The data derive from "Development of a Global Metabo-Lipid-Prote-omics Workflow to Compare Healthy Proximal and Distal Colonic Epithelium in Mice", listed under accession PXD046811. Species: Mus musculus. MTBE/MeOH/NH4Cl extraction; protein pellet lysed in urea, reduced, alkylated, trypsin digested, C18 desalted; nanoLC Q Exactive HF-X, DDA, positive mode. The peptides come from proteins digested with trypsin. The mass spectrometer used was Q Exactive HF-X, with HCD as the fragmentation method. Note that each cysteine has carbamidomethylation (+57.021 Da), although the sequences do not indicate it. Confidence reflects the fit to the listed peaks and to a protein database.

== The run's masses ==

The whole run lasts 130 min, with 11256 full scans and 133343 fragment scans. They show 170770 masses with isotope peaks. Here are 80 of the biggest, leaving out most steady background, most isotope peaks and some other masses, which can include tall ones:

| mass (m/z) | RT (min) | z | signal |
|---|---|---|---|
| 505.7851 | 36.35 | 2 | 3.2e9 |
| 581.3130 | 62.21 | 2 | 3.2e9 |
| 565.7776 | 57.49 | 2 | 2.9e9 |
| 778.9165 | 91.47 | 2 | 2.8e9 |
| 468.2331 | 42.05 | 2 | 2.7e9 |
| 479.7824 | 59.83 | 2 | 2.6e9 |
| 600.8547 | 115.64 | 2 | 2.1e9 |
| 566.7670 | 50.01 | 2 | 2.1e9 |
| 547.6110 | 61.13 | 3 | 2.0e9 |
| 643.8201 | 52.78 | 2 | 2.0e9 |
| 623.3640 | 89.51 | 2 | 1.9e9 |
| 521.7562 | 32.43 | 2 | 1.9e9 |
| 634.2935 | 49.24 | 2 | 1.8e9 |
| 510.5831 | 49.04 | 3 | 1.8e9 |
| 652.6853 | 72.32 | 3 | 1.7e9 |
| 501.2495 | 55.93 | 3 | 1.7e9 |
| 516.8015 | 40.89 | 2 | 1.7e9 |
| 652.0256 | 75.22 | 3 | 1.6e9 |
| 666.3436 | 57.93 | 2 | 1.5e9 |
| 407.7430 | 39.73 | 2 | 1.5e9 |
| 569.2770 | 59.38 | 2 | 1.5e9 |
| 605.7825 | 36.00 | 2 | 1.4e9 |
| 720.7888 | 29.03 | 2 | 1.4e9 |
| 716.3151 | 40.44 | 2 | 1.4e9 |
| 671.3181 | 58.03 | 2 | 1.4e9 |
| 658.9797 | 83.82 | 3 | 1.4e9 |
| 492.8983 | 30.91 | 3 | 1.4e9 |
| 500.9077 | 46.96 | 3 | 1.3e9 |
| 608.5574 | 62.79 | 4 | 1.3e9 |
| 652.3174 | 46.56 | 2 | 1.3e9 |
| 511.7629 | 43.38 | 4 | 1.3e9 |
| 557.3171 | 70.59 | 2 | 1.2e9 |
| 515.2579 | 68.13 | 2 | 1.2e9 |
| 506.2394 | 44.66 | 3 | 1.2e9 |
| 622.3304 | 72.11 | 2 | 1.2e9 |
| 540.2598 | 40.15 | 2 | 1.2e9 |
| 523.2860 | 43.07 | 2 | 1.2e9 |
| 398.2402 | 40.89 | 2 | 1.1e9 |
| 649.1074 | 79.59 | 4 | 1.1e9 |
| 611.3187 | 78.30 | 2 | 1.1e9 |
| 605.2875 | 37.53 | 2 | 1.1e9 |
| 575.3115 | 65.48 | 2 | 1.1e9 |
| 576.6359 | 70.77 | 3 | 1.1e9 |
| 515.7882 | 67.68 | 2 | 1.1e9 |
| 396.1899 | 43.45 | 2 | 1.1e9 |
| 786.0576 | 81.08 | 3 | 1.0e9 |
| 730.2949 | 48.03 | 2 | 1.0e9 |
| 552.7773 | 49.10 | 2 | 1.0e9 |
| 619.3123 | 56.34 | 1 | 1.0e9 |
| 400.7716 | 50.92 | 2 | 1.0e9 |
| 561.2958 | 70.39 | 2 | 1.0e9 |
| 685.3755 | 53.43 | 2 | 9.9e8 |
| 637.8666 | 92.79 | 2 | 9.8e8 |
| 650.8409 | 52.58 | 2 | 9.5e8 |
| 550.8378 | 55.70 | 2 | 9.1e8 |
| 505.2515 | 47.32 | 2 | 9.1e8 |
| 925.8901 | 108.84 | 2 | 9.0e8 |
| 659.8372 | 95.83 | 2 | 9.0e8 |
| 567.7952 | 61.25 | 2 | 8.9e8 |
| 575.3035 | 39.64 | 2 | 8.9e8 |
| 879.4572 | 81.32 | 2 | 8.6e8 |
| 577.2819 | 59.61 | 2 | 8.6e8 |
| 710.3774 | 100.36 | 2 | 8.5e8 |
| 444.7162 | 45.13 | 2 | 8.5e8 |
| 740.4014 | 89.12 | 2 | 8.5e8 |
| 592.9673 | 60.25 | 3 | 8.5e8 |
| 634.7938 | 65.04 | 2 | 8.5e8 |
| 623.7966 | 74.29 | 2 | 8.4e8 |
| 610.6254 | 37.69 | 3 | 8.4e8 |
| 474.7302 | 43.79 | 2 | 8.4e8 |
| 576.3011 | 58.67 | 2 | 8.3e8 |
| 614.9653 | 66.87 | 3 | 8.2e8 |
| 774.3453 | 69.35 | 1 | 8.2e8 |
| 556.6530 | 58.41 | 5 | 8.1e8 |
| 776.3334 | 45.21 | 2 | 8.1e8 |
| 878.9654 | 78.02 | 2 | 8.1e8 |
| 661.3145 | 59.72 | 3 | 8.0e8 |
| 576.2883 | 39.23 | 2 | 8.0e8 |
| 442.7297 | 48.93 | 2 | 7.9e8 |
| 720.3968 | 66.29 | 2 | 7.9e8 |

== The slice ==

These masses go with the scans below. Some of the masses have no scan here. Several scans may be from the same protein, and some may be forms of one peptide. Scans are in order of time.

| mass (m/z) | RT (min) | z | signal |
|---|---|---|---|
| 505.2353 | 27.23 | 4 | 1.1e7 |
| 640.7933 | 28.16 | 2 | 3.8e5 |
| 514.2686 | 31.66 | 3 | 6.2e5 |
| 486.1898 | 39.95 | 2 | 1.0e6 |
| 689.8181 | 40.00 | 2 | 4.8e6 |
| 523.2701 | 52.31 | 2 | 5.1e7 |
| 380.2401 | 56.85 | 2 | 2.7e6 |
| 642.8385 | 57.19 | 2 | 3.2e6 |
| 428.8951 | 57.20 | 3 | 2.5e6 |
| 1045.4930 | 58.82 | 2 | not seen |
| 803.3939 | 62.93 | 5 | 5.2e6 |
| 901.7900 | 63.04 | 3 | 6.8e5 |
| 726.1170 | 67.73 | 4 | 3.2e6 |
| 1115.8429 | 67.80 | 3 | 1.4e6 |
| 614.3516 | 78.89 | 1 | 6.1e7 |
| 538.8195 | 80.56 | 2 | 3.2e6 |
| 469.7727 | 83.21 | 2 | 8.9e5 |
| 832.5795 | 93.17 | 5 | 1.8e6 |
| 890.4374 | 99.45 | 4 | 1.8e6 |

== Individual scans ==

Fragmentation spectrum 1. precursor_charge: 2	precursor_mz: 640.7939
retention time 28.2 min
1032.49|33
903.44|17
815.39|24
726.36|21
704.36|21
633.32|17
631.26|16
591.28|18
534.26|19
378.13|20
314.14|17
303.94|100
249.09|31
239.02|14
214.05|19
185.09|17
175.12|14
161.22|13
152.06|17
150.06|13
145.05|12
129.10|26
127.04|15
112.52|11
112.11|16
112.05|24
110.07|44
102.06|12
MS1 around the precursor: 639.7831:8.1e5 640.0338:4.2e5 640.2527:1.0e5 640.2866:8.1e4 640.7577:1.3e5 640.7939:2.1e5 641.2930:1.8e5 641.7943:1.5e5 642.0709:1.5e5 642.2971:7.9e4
Top hit: TM(ox)EAQAVGDASGK 90%
Source protein: Breast carcinoma-amplified sequence 1 homolog (Bcas1, Q80YN3)
Interpreted peaks:
E immonium: 102.06
y1-H2O: 129.10
b2-CH4SO: 185.09
b2: 249.09
b3-CH4SO: 314.14
b3: 378.13
y6: 534.26
y7: 633.32
y8: 704.36
y9-NH3: 815.39
y11: 1032.49

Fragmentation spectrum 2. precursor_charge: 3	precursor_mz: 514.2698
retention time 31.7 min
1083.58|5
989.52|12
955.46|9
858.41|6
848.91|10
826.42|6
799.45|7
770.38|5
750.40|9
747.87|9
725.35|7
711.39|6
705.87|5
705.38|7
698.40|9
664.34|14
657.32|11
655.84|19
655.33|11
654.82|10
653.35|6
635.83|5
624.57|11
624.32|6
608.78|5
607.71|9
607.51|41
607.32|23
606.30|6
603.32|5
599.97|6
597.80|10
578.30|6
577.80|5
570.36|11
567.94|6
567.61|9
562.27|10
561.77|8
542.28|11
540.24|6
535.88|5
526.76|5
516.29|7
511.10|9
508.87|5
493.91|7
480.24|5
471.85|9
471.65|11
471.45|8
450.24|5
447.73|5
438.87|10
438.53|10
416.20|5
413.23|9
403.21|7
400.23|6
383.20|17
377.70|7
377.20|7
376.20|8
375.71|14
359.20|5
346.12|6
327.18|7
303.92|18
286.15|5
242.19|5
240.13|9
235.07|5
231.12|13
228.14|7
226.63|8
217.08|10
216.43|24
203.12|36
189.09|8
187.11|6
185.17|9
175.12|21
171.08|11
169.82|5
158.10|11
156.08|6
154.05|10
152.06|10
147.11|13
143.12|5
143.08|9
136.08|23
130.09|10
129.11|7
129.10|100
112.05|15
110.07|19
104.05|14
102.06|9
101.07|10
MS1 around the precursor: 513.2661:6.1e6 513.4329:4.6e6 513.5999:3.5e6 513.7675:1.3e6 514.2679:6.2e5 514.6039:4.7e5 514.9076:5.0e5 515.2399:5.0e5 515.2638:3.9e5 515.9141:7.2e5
Top hit: MVVQKEN(deam)GLQHTR 95%
Source protein: Plakophilin-2 (Pkp2, Q9CQ73)
Interpreted peaks:
Q immonium: 101.07
E immonium: 102.06
M immonium: 104.05
H immonium: 110.07
R immonium: 129.11
y1: 175.12
a2: 203.12
b2: 231.12
y3: 413.23
y9 2+: 542.28
y10-NH3 2+: 597.80
b11-H2O 2+: 624.32
y11 2+: 655.84
y12 2+: 705.38
y6: 711.39
y7: 826.42
y8: 955.46

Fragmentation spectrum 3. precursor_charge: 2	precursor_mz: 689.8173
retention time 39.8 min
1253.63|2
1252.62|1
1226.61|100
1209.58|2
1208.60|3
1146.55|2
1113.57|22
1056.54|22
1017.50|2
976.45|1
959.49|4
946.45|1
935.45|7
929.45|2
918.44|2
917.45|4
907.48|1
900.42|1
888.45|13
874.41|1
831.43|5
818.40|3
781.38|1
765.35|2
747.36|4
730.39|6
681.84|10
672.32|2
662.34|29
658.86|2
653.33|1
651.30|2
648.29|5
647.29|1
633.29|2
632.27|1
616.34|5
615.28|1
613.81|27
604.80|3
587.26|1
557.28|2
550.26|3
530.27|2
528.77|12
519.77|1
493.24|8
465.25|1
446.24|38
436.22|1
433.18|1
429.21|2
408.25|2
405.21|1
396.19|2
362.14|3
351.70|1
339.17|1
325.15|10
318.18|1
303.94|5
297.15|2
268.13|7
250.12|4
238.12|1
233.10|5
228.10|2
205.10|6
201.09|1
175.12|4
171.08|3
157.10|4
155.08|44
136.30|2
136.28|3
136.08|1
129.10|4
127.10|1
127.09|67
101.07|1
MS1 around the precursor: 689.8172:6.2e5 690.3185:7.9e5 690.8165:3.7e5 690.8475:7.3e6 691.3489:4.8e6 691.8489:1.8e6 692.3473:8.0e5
Top hit: TMEAQAVGDASGKN 90%
Source protein: Breast carcinoma-amplified sequence 1 homolog (Bcas1, Q80YN3)
Interpreted peaks:
Q immonium: 101.07
a2: 205.10
b2: 233.10
y3: 318.18
b3: 362.14
y4: 405.21
b4: 433.18
b13-NH3 2+: 615.28
b6: 632.27
y7: 648.29
y8: 747.36
y9: 818.40
y10-NH3: 929.45
y10: 946.45
y11: 1017.50
y12: 1146.55

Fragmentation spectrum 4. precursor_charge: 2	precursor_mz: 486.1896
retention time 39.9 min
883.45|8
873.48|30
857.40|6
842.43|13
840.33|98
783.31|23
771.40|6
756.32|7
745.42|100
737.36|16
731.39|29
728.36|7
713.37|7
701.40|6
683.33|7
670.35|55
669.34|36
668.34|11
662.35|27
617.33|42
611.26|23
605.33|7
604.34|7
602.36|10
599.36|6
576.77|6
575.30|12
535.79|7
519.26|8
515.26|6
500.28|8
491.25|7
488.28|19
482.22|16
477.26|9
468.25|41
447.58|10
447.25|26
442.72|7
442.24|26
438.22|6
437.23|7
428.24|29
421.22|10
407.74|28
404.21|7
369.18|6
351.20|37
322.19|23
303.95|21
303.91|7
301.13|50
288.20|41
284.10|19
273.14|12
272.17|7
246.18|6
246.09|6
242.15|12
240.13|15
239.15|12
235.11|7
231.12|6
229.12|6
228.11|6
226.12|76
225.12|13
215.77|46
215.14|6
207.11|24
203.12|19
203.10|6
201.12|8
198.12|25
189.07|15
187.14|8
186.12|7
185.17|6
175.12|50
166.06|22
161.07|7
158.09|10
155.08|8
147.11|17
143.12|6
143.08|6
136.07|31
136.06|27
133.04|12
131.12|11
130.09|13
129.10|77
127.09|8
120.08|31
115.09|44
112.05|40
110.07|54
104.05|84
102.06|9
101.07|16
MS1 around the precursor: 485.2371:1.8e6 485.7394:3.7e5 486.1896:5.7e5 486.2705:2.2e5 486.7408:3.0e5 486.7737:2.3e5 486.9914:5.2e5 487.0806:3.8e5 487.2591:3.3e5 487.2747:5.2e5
Top hit: MGGDEFCR 99%
Source protein: Atlastin-2 (Atl2, Q6PA06)
Interpreted peaks:
E immonium: 102.06
M immonium: 104.05
F immonium: 120.08
C(cam) immonium: 133.04
y1-NH3: 158.09
a2: 161.07
y1: 175.12
b2: 189.07
b3: 246.09
y3: 482.22
y4: 611.26
y6: 783.31
y7: 840.33

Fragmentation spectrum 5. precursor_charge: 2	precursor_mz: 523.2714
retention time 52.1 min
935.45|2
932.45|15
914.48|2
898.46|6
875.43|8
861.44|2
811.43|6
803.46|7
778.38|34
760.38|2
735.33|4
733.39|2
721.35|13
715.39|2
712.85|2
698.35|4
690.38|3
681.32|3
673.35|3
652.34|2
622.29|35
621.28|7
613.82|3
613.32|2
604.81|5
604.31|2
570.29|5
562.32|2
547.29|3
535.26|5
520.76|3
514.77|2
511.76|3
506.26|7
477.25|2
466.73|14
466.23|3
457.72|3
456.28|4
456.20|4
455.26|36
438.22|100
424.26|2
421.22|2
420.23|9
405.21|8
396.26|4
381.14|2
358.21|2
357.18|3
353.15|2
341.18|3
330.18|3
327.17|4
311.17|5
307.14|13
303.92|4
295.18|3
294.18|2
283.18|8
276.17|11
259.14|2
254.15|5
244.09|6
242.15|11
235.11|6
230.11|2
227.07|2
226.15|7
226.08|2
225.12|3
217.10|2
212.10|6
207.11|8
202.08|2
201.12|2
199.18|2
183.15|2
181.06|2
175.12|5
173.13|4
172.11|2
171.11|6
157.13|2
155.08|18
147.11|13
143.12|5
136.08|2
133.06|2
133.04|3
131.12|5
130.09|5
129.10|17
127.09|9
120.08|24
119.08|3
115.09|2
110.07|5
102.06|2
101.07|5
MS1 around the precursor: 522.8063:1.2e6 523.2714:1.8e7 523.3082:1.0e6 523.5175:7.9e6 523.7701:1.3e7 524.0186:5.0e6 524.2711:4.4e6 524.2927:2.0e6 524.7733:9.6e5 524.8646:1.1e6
Top hit: LGPGVSDICK 99%
Source protein: Prosaposin (Psap, Q61207)
Interpreted peaks:
int. GP-CO: 127.09
y1-H2O: 129.10
y1-NH3: 130.09
C(cam) immonium: 133.04
a2: 143.12
y1: 147.11
int. GP: 155.08
b2: 171.11
int. GPG: 212.10
int. PGV: 254.15
y2: 307.14
int. GPGV: 311.17
int. PGVS: 341.18
a5: 396.26
y3: 420.23
b5: 424.26
y8 2+: 438.22
y9-H2O 2+: 457.72
y9 2+: 466.73
y4: 535.26
y5: 622.29
y6: 721.35
y7: 778.38
y8: 875.43
y9: 932.45

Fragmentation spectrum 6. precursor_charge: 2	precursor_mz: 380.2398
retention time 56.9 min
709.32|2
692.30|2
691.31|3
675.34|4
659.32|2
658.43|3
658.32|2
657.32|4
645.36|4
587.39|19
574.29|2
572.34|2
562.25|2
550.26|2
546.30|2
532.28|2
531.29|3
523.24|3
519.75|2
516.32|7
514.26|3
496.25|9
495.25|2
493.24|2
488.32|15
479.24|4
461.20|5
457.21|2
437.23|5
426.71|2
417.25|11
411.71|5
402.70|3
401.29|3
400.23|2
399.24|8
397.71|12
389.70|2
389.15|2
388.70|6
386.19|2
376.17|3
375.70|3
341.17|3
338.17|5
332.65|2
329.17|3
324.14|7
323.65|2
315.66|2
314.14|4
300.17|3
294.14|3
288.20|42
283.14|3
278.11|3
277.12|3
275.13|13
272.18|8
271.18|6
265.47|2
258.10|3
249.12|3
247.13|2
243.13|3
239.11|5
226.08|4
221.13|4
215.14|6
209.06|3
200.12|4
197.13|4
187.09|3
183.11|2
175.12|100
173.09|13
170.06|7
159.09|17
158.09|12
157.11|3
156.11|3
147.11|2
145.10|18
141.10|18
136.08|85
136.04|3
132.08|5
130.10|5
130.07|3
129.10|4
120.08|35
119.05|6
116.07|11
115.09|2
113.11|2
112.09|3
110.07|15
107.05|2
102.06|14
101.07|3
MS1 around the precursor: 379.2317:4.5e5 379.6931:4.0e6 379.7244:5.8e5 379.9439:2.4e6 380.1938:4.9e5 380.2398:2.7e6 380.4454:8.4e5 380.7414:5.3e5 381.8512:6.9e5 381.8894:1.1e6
Top hit: TAVSLLR 99%
Source protein: Plakophilin-2 (Pkp2, Q9CQ73)
Interpreted peaks:
R-NH3 immonium: 112.09
a2: 145.10
y1-H2O: 157.11
y1-NH3: 158.09
b2: 173.09
y1: 175.12
y2-NH3: 271.18
y2: 288.20
y3: 401.29
y4: 488.32
y5: 587.39
y6: 658.43

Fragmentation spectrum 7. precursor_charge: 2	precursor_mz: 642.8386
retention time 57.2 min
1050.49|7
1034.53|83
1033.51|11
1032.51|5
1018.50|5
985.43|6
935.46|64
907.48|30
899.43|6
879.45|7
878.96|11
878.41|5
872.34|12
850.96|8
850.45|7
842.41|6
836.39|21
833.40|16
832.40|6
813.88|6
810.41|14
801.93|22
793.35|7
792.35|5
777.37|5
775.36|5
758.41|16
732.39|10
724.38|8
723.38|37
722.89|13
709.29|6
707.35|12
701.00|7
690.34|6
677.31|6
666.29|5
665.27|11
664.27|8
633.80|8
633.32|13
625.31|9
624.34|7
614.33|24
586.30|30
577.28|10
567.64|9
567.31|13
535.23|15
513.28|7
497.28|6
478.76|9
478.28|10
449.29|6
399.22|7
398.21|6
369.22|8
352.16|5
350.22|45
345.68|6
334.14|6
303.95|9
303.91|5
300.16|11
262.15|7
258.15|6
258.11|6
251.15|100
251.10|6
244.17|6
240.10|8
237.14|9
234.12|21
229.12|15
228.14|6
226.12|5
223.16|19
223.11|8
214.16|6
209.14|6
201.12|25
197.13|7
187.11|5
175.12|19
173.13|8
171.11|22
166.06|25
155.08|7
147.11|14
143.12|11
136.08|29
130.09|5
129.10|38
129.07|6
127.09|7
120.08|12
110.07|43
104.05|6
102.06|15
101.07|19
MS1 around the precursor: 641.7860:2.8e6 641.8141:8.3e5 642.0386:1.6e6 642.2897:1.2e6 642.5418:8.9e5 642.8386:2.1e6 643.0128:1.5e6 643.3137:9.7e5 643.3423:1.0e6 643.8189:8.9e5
Top hit: LHVVENDFVGR 99%
Source protein: Plakophilin-2 (Pkp2, Q9CQ73)
Interpreted peaks:
E immonium: 102.06
H immonium: 110.07
F immonium: 120.08
y1: 175.12
a2: 223.16
b2: 251.15
b3: 350.22
b4: 449.29
y4: 478.28
y10 2+: 586.30
y6: 707.35
y7: 836.39
y8: 935.46
y9: 1034.53

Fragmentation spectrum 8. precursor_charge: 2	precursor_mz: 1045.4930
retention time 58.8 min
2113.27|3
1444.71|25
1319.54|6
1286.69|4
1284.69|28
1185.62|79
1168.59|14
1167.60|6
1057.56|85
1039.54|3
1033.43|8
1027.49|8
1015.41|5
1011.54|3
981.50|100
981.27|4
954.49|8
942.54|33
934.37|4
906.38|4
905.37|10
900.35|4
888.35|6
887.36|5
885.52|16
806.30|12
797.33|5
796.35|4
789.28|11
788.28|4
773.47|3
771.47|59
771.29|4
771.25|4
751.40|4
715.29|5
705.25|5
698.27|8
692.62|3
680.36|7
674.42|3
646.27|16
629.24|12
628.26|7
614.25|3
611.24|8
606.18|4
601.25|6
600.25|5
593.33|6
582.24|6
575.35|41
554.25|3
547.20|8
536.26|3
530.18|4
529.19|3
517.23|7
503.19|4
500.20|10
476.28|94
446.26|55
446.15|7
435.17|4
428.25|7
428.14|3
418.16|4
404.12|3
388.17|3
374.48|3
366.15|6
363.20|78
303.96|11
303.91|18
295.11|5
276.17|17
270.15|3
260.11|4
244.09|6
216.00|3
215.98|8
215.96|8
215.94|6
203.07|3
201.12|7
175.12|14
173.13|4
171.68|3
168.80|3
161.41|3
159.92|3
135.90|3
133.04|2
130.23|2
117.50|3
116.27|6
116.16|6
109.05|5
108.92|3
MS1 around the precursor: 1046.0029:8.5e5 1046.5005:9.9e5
Top hit: VTSDNECVQN(deam)GNPVVLSTR 99%
Source protein: Breast carcinoma-amplified sequence 1 homolog (Bcas1, Q80YN3)
Interpreted peaks:
C(cam) immonium: 133.04
a2: 173.13
y1: 175.12
b2: 201.12
int. SD: 203.07
int. NE: 244.09
int. CV: 260.11
b3-H2O: 270.15
y2: 276.17
y3: 363.20
int. CVQ: 388.17
int. NEC: 404.12
int. TSDN: 418.16
int. SDNE: 446.15
y4: 476.28
b5-NH3: 500.20
int. NECV: 503.19
b5: 517.23
y5: 575.35
b6-H2O: 628.26
b6-NH3: 629.24
b6: 646.27
y6: 674.42
y7: 771.47
b7-NH3: 789.28
b7: 806.30
y8: 885.52
b8-H2O: 887.36
b8-NH3: 888.35
b8: 905.37
y9: 942.54
b9-H2O: 1015.41
b9: 1033.43
y10: 1057.56
y11-H2O: 1167.60
y11-NH3: 1168.59
y11: 1185.62
y12: 1284.69
y13: 1444.71

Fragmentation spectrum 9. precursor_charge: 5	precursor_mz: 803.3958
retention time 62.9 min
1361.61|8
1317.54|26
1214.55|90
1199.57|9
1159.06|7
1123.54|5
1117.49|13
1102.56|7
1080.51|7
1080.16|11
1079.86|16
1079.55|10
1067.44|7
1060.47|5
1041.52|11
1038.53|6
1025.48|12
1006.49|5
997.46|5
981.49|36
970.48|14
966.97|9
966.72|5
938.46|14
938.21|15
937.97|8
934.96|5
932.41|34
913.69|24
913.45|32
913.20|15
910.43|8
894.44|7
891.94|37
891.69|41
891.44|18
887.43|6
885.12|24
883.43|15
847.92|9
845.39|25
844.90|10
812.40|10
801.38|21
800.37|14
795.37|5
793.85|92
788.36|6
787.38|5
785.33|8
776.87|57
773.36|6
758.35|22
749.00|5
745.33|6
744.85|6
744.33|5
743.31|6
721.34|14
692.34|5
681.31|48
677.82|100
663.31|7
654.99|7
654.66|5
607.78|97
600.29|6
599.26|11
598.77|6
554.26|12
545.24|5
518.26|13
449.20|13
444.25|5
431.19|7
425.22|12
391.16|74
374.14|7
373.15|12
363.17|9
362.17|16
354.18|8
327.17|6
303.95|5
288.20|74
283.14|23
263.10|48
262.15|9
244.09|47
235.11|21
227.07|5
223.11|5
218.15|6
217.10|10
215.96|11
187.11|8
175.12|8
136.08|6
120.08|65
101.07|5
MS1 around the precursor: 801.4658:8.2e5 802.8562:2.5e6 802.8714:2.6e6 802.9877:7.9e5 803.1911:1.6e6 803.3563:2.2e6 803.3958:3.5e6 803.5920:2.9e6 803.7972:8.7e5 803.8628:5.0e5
Top hit: FDVSPSAAPENKDPSEHGALPVAAAPGQAPDKTPGCPEAK selected as M+2 90%
Source protein: Breast carcinoma-amplified sequence 1 homolog (Bcas1, Q80YN3)
Interpreted peaks:
Q immonium: 101.07
F immonium: 120.08
y2: 218.15
a2: 235.11
b2: 263.10
int. PGQ: 283.14
int. PSAA: 327.17
int. APGQ: 354.18
b3: 362.17
b4-H2O: 431.19
y4: 444.25
b4: 449.20
y15 3+: 518.26
y11 2+: 600.29
y20 3+: 654.66
y20 3+ isotope: 654.99
y7: 758.35
y15 2+: 776.87
y16 2+: 812.40
y17 2+: 847.92
y18 2+: 883.43
y27 3+: 885.12
b30 3+: 970.48
y20 2+: 981.49
b20 2+: 1025.48
b22 2+: 1123.54
b23 2+: 1159.06
y11: 1199.57

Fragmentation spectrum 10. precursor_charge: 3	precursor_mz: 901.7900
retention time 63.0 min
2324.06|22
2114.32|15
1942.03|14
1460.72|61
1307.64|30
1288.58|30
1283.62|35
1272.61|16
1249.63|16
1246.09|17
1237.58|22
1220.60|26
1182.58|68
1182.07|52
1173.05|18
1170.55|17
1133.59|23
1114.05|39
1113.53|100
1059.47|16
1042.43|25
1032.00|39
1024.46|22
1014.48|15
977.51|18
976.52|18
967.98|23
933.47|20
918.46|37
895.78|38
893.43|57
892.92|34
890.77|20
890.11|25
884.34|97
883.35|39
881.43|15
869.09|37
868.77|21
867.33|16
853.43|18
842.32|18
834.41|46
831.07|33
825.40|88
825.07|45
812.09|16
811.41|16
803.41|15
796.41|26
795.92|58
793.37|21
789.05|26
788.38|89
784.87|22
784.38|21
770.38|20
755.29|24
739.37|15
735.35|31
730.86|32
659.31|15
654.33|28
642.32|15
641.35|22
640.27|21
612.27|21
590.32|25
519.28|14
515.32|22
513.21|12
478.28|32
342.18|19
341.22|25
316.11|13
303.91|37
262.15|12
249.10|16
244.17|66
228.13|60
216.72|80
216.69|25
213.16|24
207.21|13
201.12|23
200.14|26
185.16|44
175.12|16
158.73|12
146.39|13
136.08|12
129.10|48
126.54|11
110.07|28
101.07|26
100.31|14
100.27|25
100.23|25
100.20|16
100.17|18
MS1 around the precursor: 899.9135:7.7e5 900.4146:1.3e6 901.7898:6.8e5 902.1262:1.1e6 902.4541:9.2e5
Top hit: VIQHYEEVDLGISSSKDNVATSSPK 99%
Source protein: Breast carcinoma-amplified sequence 1 homolog (Bcas1, Q80YN3)
Interpreted peaks:
Q immonium: 101.07
H immonium: 110.07
y1-H2O: 129.10
Y immonium: 136.08
a2: 185.16
b2: 213.16
y2: 244.17
b3: 341.22
b4: 478.28
y5: 519.28
y6: 590.32
b5: 641.35
b11 2+: 642.32
y13 2+: 654.33
y15-NH3 2+: 730.86
y15 2+: 739.37
b6: 770.38
y22 3+: 788.38
y16 2+: 795.92
y23 3+: 831.07
y17 2+: 853.43
y24 3+: 868.77
b7-H2O: 881.43
precursor-H2O 3+: 895.78
y9: 918.46
y20 2+: 1032.00
b9: 1113.53
y11: 1133.59
y22-H2O 2+: 1173.05
y22 2+: 1182.07
y12: 1220.60
y23-NH3 2+: 1237.58
y23 2+: 1246.09
b11: 1283.62
y13: 1307.64
y15-NH3: 1460.72

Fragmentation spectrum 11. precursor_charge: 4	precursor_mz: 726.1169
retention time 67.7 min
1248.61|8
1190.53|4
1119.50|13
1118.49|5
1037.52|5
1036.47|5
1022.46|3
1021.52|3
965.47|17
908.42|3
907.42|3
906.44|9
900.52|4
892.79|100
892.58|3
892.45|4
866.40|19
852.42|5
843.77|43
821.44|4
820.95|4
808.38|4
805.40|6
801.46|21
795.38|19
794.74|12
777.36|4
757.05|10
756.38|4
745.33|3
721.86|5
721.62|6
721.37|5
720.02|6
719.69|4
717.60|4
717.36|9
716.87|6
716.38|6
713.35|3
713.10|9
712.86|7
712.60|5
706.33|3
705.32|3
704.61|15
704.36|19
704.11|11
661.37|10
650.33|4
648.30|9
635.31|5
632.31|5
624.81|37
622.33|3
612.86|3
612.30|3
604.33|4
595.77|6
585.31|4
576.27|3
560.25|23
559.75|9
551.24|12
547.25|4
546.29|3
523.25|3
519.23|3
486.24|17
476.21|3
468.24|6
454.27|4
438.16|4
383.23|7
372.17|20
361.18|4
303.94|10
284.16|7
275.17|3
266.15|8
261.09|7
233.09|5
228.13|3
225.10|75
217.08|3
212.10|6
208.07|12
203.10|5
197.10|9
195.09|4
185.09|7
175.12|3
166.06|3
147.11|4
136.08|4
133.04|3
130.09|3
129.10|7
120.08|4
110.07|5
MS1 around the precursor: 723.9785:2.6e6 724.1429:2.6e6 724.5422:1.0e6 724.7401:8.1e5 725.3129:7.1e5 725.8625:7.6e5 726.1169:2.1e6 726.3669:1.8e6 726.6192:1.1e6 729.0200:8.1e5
Top hit: SHFFLTLSRPVPGRPGDQGTDSSAASGR selected as M+1 90%
Source protein: Breast carcinoma-amplified sequence 1 homolog (Bcas1, Q80YN3)
Interpreted peaks:
H immonium: 110.07
F immonium: 120.08
y1: 175.12
a2: 197.10
b2: 225.10
b3: 372.17
b4: 519.23
b10-NH3 2+: 585.31
a5: 604.33
b17 3+: 622.33
b5: 632.31
y7: 635.31
y27 4+: 704.11
y27 4+ isotope: 704.36
y27 4+ 2nd isotope: 704.61
precursor-H2O 4+: 721.37
precursor-NH3 4+: 721.62
y23 3+: 757.05
y24 3+: 794.74
y17 2+: 808.38
y25 3+: 843.77
y26 3+: 892.79
y19 2+: 906.44
y10: 908.42
y11: 1036.47

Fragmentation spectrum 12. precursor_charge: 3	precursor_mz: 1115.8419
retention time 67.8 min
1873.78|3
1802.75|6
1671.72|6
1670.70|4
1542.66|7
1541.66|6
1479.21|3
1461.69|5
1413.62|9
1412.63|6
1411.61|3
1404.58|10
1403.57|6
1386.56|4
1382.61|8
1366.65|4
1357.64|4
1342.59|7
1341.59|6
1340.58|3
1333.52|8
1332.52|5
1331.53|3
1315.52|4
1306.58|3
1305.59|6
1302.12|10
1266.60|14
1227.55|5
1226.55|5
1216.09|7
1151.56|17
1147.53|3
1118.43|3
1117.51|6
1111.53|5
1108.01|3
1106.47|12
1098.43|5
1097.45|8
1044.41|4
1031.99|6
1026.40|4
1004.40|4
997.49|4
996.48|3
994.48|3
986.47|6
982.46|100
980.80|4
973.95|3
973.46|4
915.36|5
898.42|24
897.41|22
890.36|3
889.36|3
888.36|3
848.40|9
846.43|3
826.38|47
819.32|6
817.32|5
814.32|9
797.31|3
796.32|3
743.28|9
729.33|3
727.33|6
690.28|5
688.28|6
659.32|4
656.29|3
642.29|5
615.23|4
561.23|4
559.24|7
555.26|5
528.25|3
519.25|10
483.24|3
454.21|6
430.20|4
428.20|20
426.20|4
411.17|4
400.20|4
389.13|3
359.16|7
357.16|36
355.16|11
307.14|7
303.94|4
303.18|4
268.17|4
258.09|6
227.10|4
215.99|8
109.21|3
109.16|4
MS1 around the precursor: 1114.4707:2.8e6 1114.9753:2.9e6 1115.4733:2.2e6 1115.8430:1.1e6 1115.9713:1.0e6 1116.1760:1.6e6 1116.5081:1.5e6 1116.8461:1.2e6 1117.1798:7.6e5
Top hit: GSEDPEQATEAPAVPGNPHGVSAGEDIVDSEQR 90%
Source protein: Breast carcinoma-amplified sequence 1 homolog (Bcas1, Q80YN3)
Interpreted peaks:
int. PAV: 268.17
y2: 303.18
int. PEQ: 355.16
b4: 389.13
int. PEQA: 426.20
int. EQAT: 430.20
y4: 519.25
b6: 615.23
int. PEQATE: 656.29
b7: 743.28
b8-H2O: 796.32
b8-NH3: 797.31
b8: 814.32
y7: 846.43
y16 2+: 848.40
b9: 915.36
y19-H2O 2+: 973.46
y19-NH3 2+: 973.95
y19 2+: 982.46
b10-H2O: 1026.40
y20 2+: 1031.99
b10: 1044.41
b11-H2O: 1097.45
b11-NH3: 1098.43
y10: 1147.53
y23 2+: 1151.56
y24 2+: 1216.09
y25 2+: 1266.60
y26 2+: 1302.12
y12: 1305.59
y27-NH3 2+: 1357.64
b14: 1382.61
y14: 1461.69
y29 2+: 1479.21
Further peaks fit a co-eluting peptide: CPVAMEEADDNVAPSSTFCK (2+, m/z 1114.47): b2 258.09, y2 307.14, b3 357.16, b4 428.20, y3 454.21, y4 555.26, b5 559.24, y5 642.29, b6 688.28, y6 729.33, y7 826.38, b8 888.36, y8 897.41, y9 996.48, b12 1331.53, y12 1340.58

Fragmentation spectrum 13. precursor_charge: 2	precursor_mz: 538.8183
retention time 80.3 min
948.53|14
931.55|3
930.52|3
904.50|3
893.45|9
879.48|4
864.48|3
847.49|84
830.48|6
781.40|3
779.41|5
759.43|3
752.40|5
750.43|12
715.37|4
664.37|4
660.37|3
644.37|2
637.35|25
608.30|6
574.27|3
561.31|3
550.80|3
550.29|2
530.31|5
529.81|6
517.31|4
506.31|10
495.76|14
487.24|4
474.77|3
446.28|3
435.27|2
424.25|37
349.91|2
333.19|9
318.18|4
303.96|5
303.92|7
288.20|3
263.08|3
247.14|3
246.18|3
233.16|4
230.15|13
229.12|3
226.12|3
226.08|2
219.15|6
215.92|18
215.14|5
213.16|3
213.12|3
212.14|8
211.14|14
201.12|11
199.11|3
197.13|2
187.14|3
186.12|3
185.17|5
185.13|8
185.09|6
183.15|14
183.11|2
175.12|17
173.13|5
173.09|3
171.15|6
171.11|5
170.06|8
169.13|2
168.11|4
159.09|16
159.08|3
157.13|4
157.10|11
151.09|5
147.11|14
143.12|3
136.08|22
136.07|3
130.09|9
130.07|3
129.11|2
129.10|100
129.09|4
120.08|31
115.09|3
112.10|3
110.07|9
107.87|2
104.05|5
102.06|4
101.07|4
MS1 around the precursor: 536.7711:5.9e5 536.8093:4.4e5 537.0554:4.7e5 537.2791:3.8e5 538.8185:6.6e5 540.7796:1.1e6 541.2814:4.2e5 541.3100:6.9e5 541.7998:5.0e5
Top hit: KTPLMAFLR 99%
Source protein: Breast carcinoma-amplified sequence 1 homolog (Bcas1, Q80YN3)
Interpreted peaks:
M immonium: 104.05
F immonium: 120.08
y1: 175.12
b2-H2O: 212.14
b2-NH3: 213.12
b2: 230.15
y2: 288.20
y7 2+: 424.25
y3: 435.27
y8 2+: 474.77
y4: 506.31
precursor-H2O 2+: 529.81
precursor-NH3 2+: 530.31
y5: 637.35
y6: 750.43
y7: 847.49
y8-H2O: 930.52
y8: 948.53

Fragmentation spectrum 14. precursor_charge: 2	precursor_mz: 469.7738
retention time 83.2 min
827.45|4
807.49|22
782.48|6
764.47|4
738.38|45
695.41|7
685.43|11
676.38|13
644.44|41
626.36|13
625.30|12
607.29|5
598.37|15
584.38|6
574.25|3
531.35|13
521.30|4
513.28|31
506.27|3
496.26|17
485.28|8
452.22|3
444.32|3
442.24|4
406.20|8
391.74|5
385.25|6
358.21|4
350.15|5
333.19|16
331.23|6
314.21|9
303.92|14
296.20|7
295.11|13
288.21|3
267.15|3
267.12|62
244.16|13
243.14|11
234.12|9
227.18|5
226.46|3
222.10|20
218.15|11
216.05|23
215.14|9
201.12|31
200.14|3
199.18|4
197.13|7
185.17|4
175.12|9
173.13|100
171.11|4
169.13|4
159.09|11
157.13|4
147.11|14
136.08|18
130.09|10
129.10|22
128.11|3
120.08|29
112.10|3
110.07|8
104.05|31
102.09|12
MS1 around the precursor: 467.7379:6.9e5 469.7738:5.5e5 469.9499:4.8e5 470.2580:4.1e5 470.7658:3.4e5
Top hit: MYLSLIAK 99%
Source protein: Plakophilin-2 (Pkp2, Q9CQ73)
Interpreted peaks:
M immonium: 104.05
y1-H2O: 129.10
y1-NH3: 130.09
Y immonium: 136.08
y1: 147.11
y2-H2O: 200.14
y2-NH3: 201.12
y2: 218.15
a2: 267.12
b2: 295.11
y3-NH3: 314.21
y3: 331.23
int. SLIA: 385.25
y4: 444.32
y5: 531.35
y6: 644.44
y7: 807.49

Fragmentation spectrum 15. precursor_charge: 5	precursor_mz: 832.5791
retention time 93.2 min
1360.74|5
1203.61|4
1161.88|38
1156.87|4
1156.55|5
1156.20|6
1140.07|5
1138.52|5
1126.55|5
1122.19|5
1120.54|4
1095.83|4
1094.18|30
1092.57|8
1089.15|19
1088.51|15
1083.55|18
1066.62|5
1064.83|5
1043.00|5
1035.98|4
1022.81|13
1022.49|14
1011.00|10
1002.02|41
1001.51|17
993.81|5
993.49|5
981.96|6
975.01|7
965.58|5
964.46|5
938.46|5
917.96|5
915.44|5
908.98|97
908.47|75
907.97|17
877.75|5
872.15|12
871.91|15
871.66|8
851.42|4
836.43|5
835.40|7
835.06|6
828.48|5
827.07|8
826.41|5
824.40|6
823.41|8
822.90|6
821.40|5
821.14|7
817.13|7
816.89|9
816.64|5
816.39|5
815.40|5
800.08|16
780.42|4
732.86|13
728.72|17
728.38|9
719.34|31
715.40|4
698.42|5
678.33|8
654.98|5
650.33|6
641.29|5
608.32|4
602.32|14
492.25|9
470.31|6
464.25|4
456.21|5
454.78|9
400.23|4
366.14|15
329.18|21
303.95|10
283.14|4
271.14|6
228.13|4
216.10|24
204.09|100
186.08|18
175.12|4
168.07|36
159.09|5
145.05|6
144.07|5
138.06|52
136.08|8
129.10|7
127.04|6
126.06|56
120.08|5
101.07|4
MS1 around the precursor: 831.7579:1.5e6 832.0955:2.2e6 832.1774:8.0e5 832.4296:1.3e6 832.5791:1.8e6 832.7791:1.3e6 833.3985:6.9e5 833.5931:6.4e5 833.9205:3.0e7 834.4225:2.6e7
Top hit: TNSSFIQGFVDHVKEDCDRLGPGVSDICK carrying about 876 Da of N-glycan of unsettled composition, taking the precursor as the M+2 isotope peak 90%
Source protein: Prosaposin (Psap, Q61207)
Interpreted peaks:
Q immonium: 101.07
F immonium: 120.08
y1-H2O: 129.10
HexNAc fragment oxonium: 138.06
HexNAc fragment oxonium: 144.07
HexNAc-2H2O oxonium: 168.07
HexNAc-H2O oxonium: 186.08
HexNAc oxonium: 204.09
b2: 216.10
HexHexNAc oxonium: 366.14
int. PGVSD: 456.21
y12-NH3 2+: 650.33
b22 3+: 835.06
b8: 835.40
b15-H2O 2+: 836.43
Y1 4+: 871.66
Y1 4+ isotope: 871.91
Y1 4+ 2nd isotope: 872.15
y23 3+: 877.75
y24 3+: 915.44
y25 3+: 964.46
y26 3+: 993.49
y27 3+: 1022.49
y18 2+: 1043.00
Y0 3+: 1094.18
Y1 3+: 1161.88

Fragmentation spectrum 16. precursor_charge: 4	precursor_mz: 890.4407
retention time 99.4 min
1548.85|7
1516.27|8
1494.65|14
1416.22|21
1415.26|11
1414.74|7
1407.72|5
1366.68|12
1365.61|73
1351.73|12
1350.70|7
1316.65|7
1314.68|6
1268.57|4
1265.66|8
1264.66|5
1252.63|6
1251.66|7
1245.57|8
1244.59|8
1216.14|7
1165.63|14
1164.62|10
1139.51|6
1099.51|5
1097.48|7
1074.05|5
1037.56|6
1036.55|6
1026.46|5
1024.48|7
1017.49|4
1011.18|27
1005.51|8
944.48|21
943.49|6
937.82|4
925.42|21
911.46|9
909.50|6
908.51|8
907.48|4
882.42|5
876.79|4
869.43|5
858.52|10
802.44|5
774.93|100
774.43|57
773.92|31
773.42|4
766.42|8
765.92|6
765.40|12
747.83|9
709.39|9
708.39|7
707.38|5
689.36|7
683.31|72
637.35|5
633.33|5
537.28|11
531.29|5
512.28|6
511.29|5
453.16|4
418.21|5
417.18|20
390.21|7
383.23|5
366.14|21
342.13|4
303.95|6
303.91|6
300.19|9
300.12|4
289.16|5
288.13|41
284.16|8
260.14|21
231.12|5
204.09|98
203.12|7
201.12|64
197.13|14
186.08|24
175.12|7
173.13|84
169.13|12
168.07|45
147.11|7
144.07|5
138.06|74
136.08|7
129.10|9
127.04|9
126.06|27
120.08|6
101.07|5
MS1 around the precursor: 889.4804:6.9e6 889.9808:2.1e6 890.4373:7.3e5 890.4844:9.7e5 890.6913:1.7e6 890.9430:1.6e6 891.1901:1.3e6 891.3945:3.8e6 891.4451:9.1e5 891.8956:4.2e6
Top hit: TVVTEAGNLLKDN(HexNAc2Hex2)ATQEEILHYLEK 90%
Source protein: Prosaposin (Psap, Q61207)
Interpreted peaks:
Q immonium: 101.07
y1-H2O: 129.10
Y immonium: 136.08
HexNAc fragment oxonium: 138.06
HexNAc fragment oxonium: 144.07
y1: 147.11
HexNAc-2H2O oxonium: 168.07
a2: 173.13
HexNAc-H2O oxonium: 186.08
b2: 201.12
HexNAc oxonium: 204.09
b3: 300.19
HexHexNAc oxonium: 366.14
b4-H2O: 383.23
y5: 689.36
y6: 802.44
y23 3+: 876.79
Y0 3+: 943.49
b19-NH3 2+: 1005.51
Y1 3+: 1011.18
y23 2+: 1314.68
Y0 2+: 1414.74
Y1 2+: 1516.27

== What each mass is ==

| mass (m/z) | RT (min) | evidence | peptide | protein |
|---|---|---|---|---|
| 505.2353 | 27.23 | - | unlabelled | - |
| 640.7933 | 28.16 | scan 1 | TM(ox)EAQAVGDASGK | Bcas1 |
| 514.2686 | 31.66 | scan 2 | MVVQKEN(deam)GLQHTR | Pkp2 |
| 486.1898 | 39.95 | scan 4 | MGGDEFCR | Atl2 |
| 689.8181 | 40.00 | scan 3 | TMEAQAVGDASGKN | Bcas1 |
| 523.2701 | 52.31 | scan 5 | LGPGVSDICK | Psap |
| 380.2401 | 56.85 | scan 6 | TAVSLLR | Pkp2 |
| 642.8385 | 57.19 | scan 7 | LHVVENDFVGR | Pkp2 |
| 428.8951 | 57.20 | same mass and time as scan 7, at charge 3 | LHVVENDFVGR | Pkp2 |
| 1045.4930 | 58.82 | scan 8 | VTSDNECVQN(deam)GNPVVLSTR | Bcas1 |
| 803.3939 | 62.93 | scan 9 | FDVSPSAAPENKDPSEHGALPVAAAPGQAPDKTPGCPEAK selected as M+2 | Bcas1 |
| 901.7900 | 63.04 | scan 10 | VIQHYEEVDLGISSSKDNVATSSPK | Bcas1 |
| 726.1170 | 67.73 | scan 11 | SHFFLTLSRPVPGRPGDQGTDSSAASGR selected as M+1 | Bcas1 |
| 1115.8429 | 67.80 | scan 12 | GSEDPEQATEAPAVPGNPHGVSAGEDIVDSEQR | Bcas1 |
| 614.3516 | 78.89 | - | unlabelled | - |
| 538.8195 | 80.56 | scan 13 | KTPLMAFLR | Bcas1 |
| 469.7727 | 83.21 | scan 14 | MYLSLIAK | Pkp2 |
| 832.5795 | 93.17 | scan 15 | TNSSFIQGFVDHVKEDCDRLGPGVSDICK plus an N-glycan near 876 Da; its composition is open, taking the precursor as the M+2 isotope peak | Psap |
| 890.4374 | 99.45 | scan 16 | TVVTEAGNLLKDN(HexNAc2Hex2)ATQEEILHYLEK | Psap |

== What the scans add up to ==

- Scans 1, 3, 8, 9, 10, 11, 12 and 13: 8 peptides of Breast carcinoma-amplified sequence 1 homolog (Bcas1, Q80YN3). These scans cover residues 25-82, 96-163, 218-250 and 483-491 of its 633 residues.
- Scans 2, 6, 7 and 14: 4 peptides of Plakophilin-2 (Pkp2, Q9CQ73). These scans cover residues 90-100, 599-606, 637-649 and 662-668 of its 795 residues.
- Scans 5, 15 and 16: 3 peptides of Prosaposin (Psap, Q61207). These scans cover residues 68-92 and 213-241 of its 557 residues.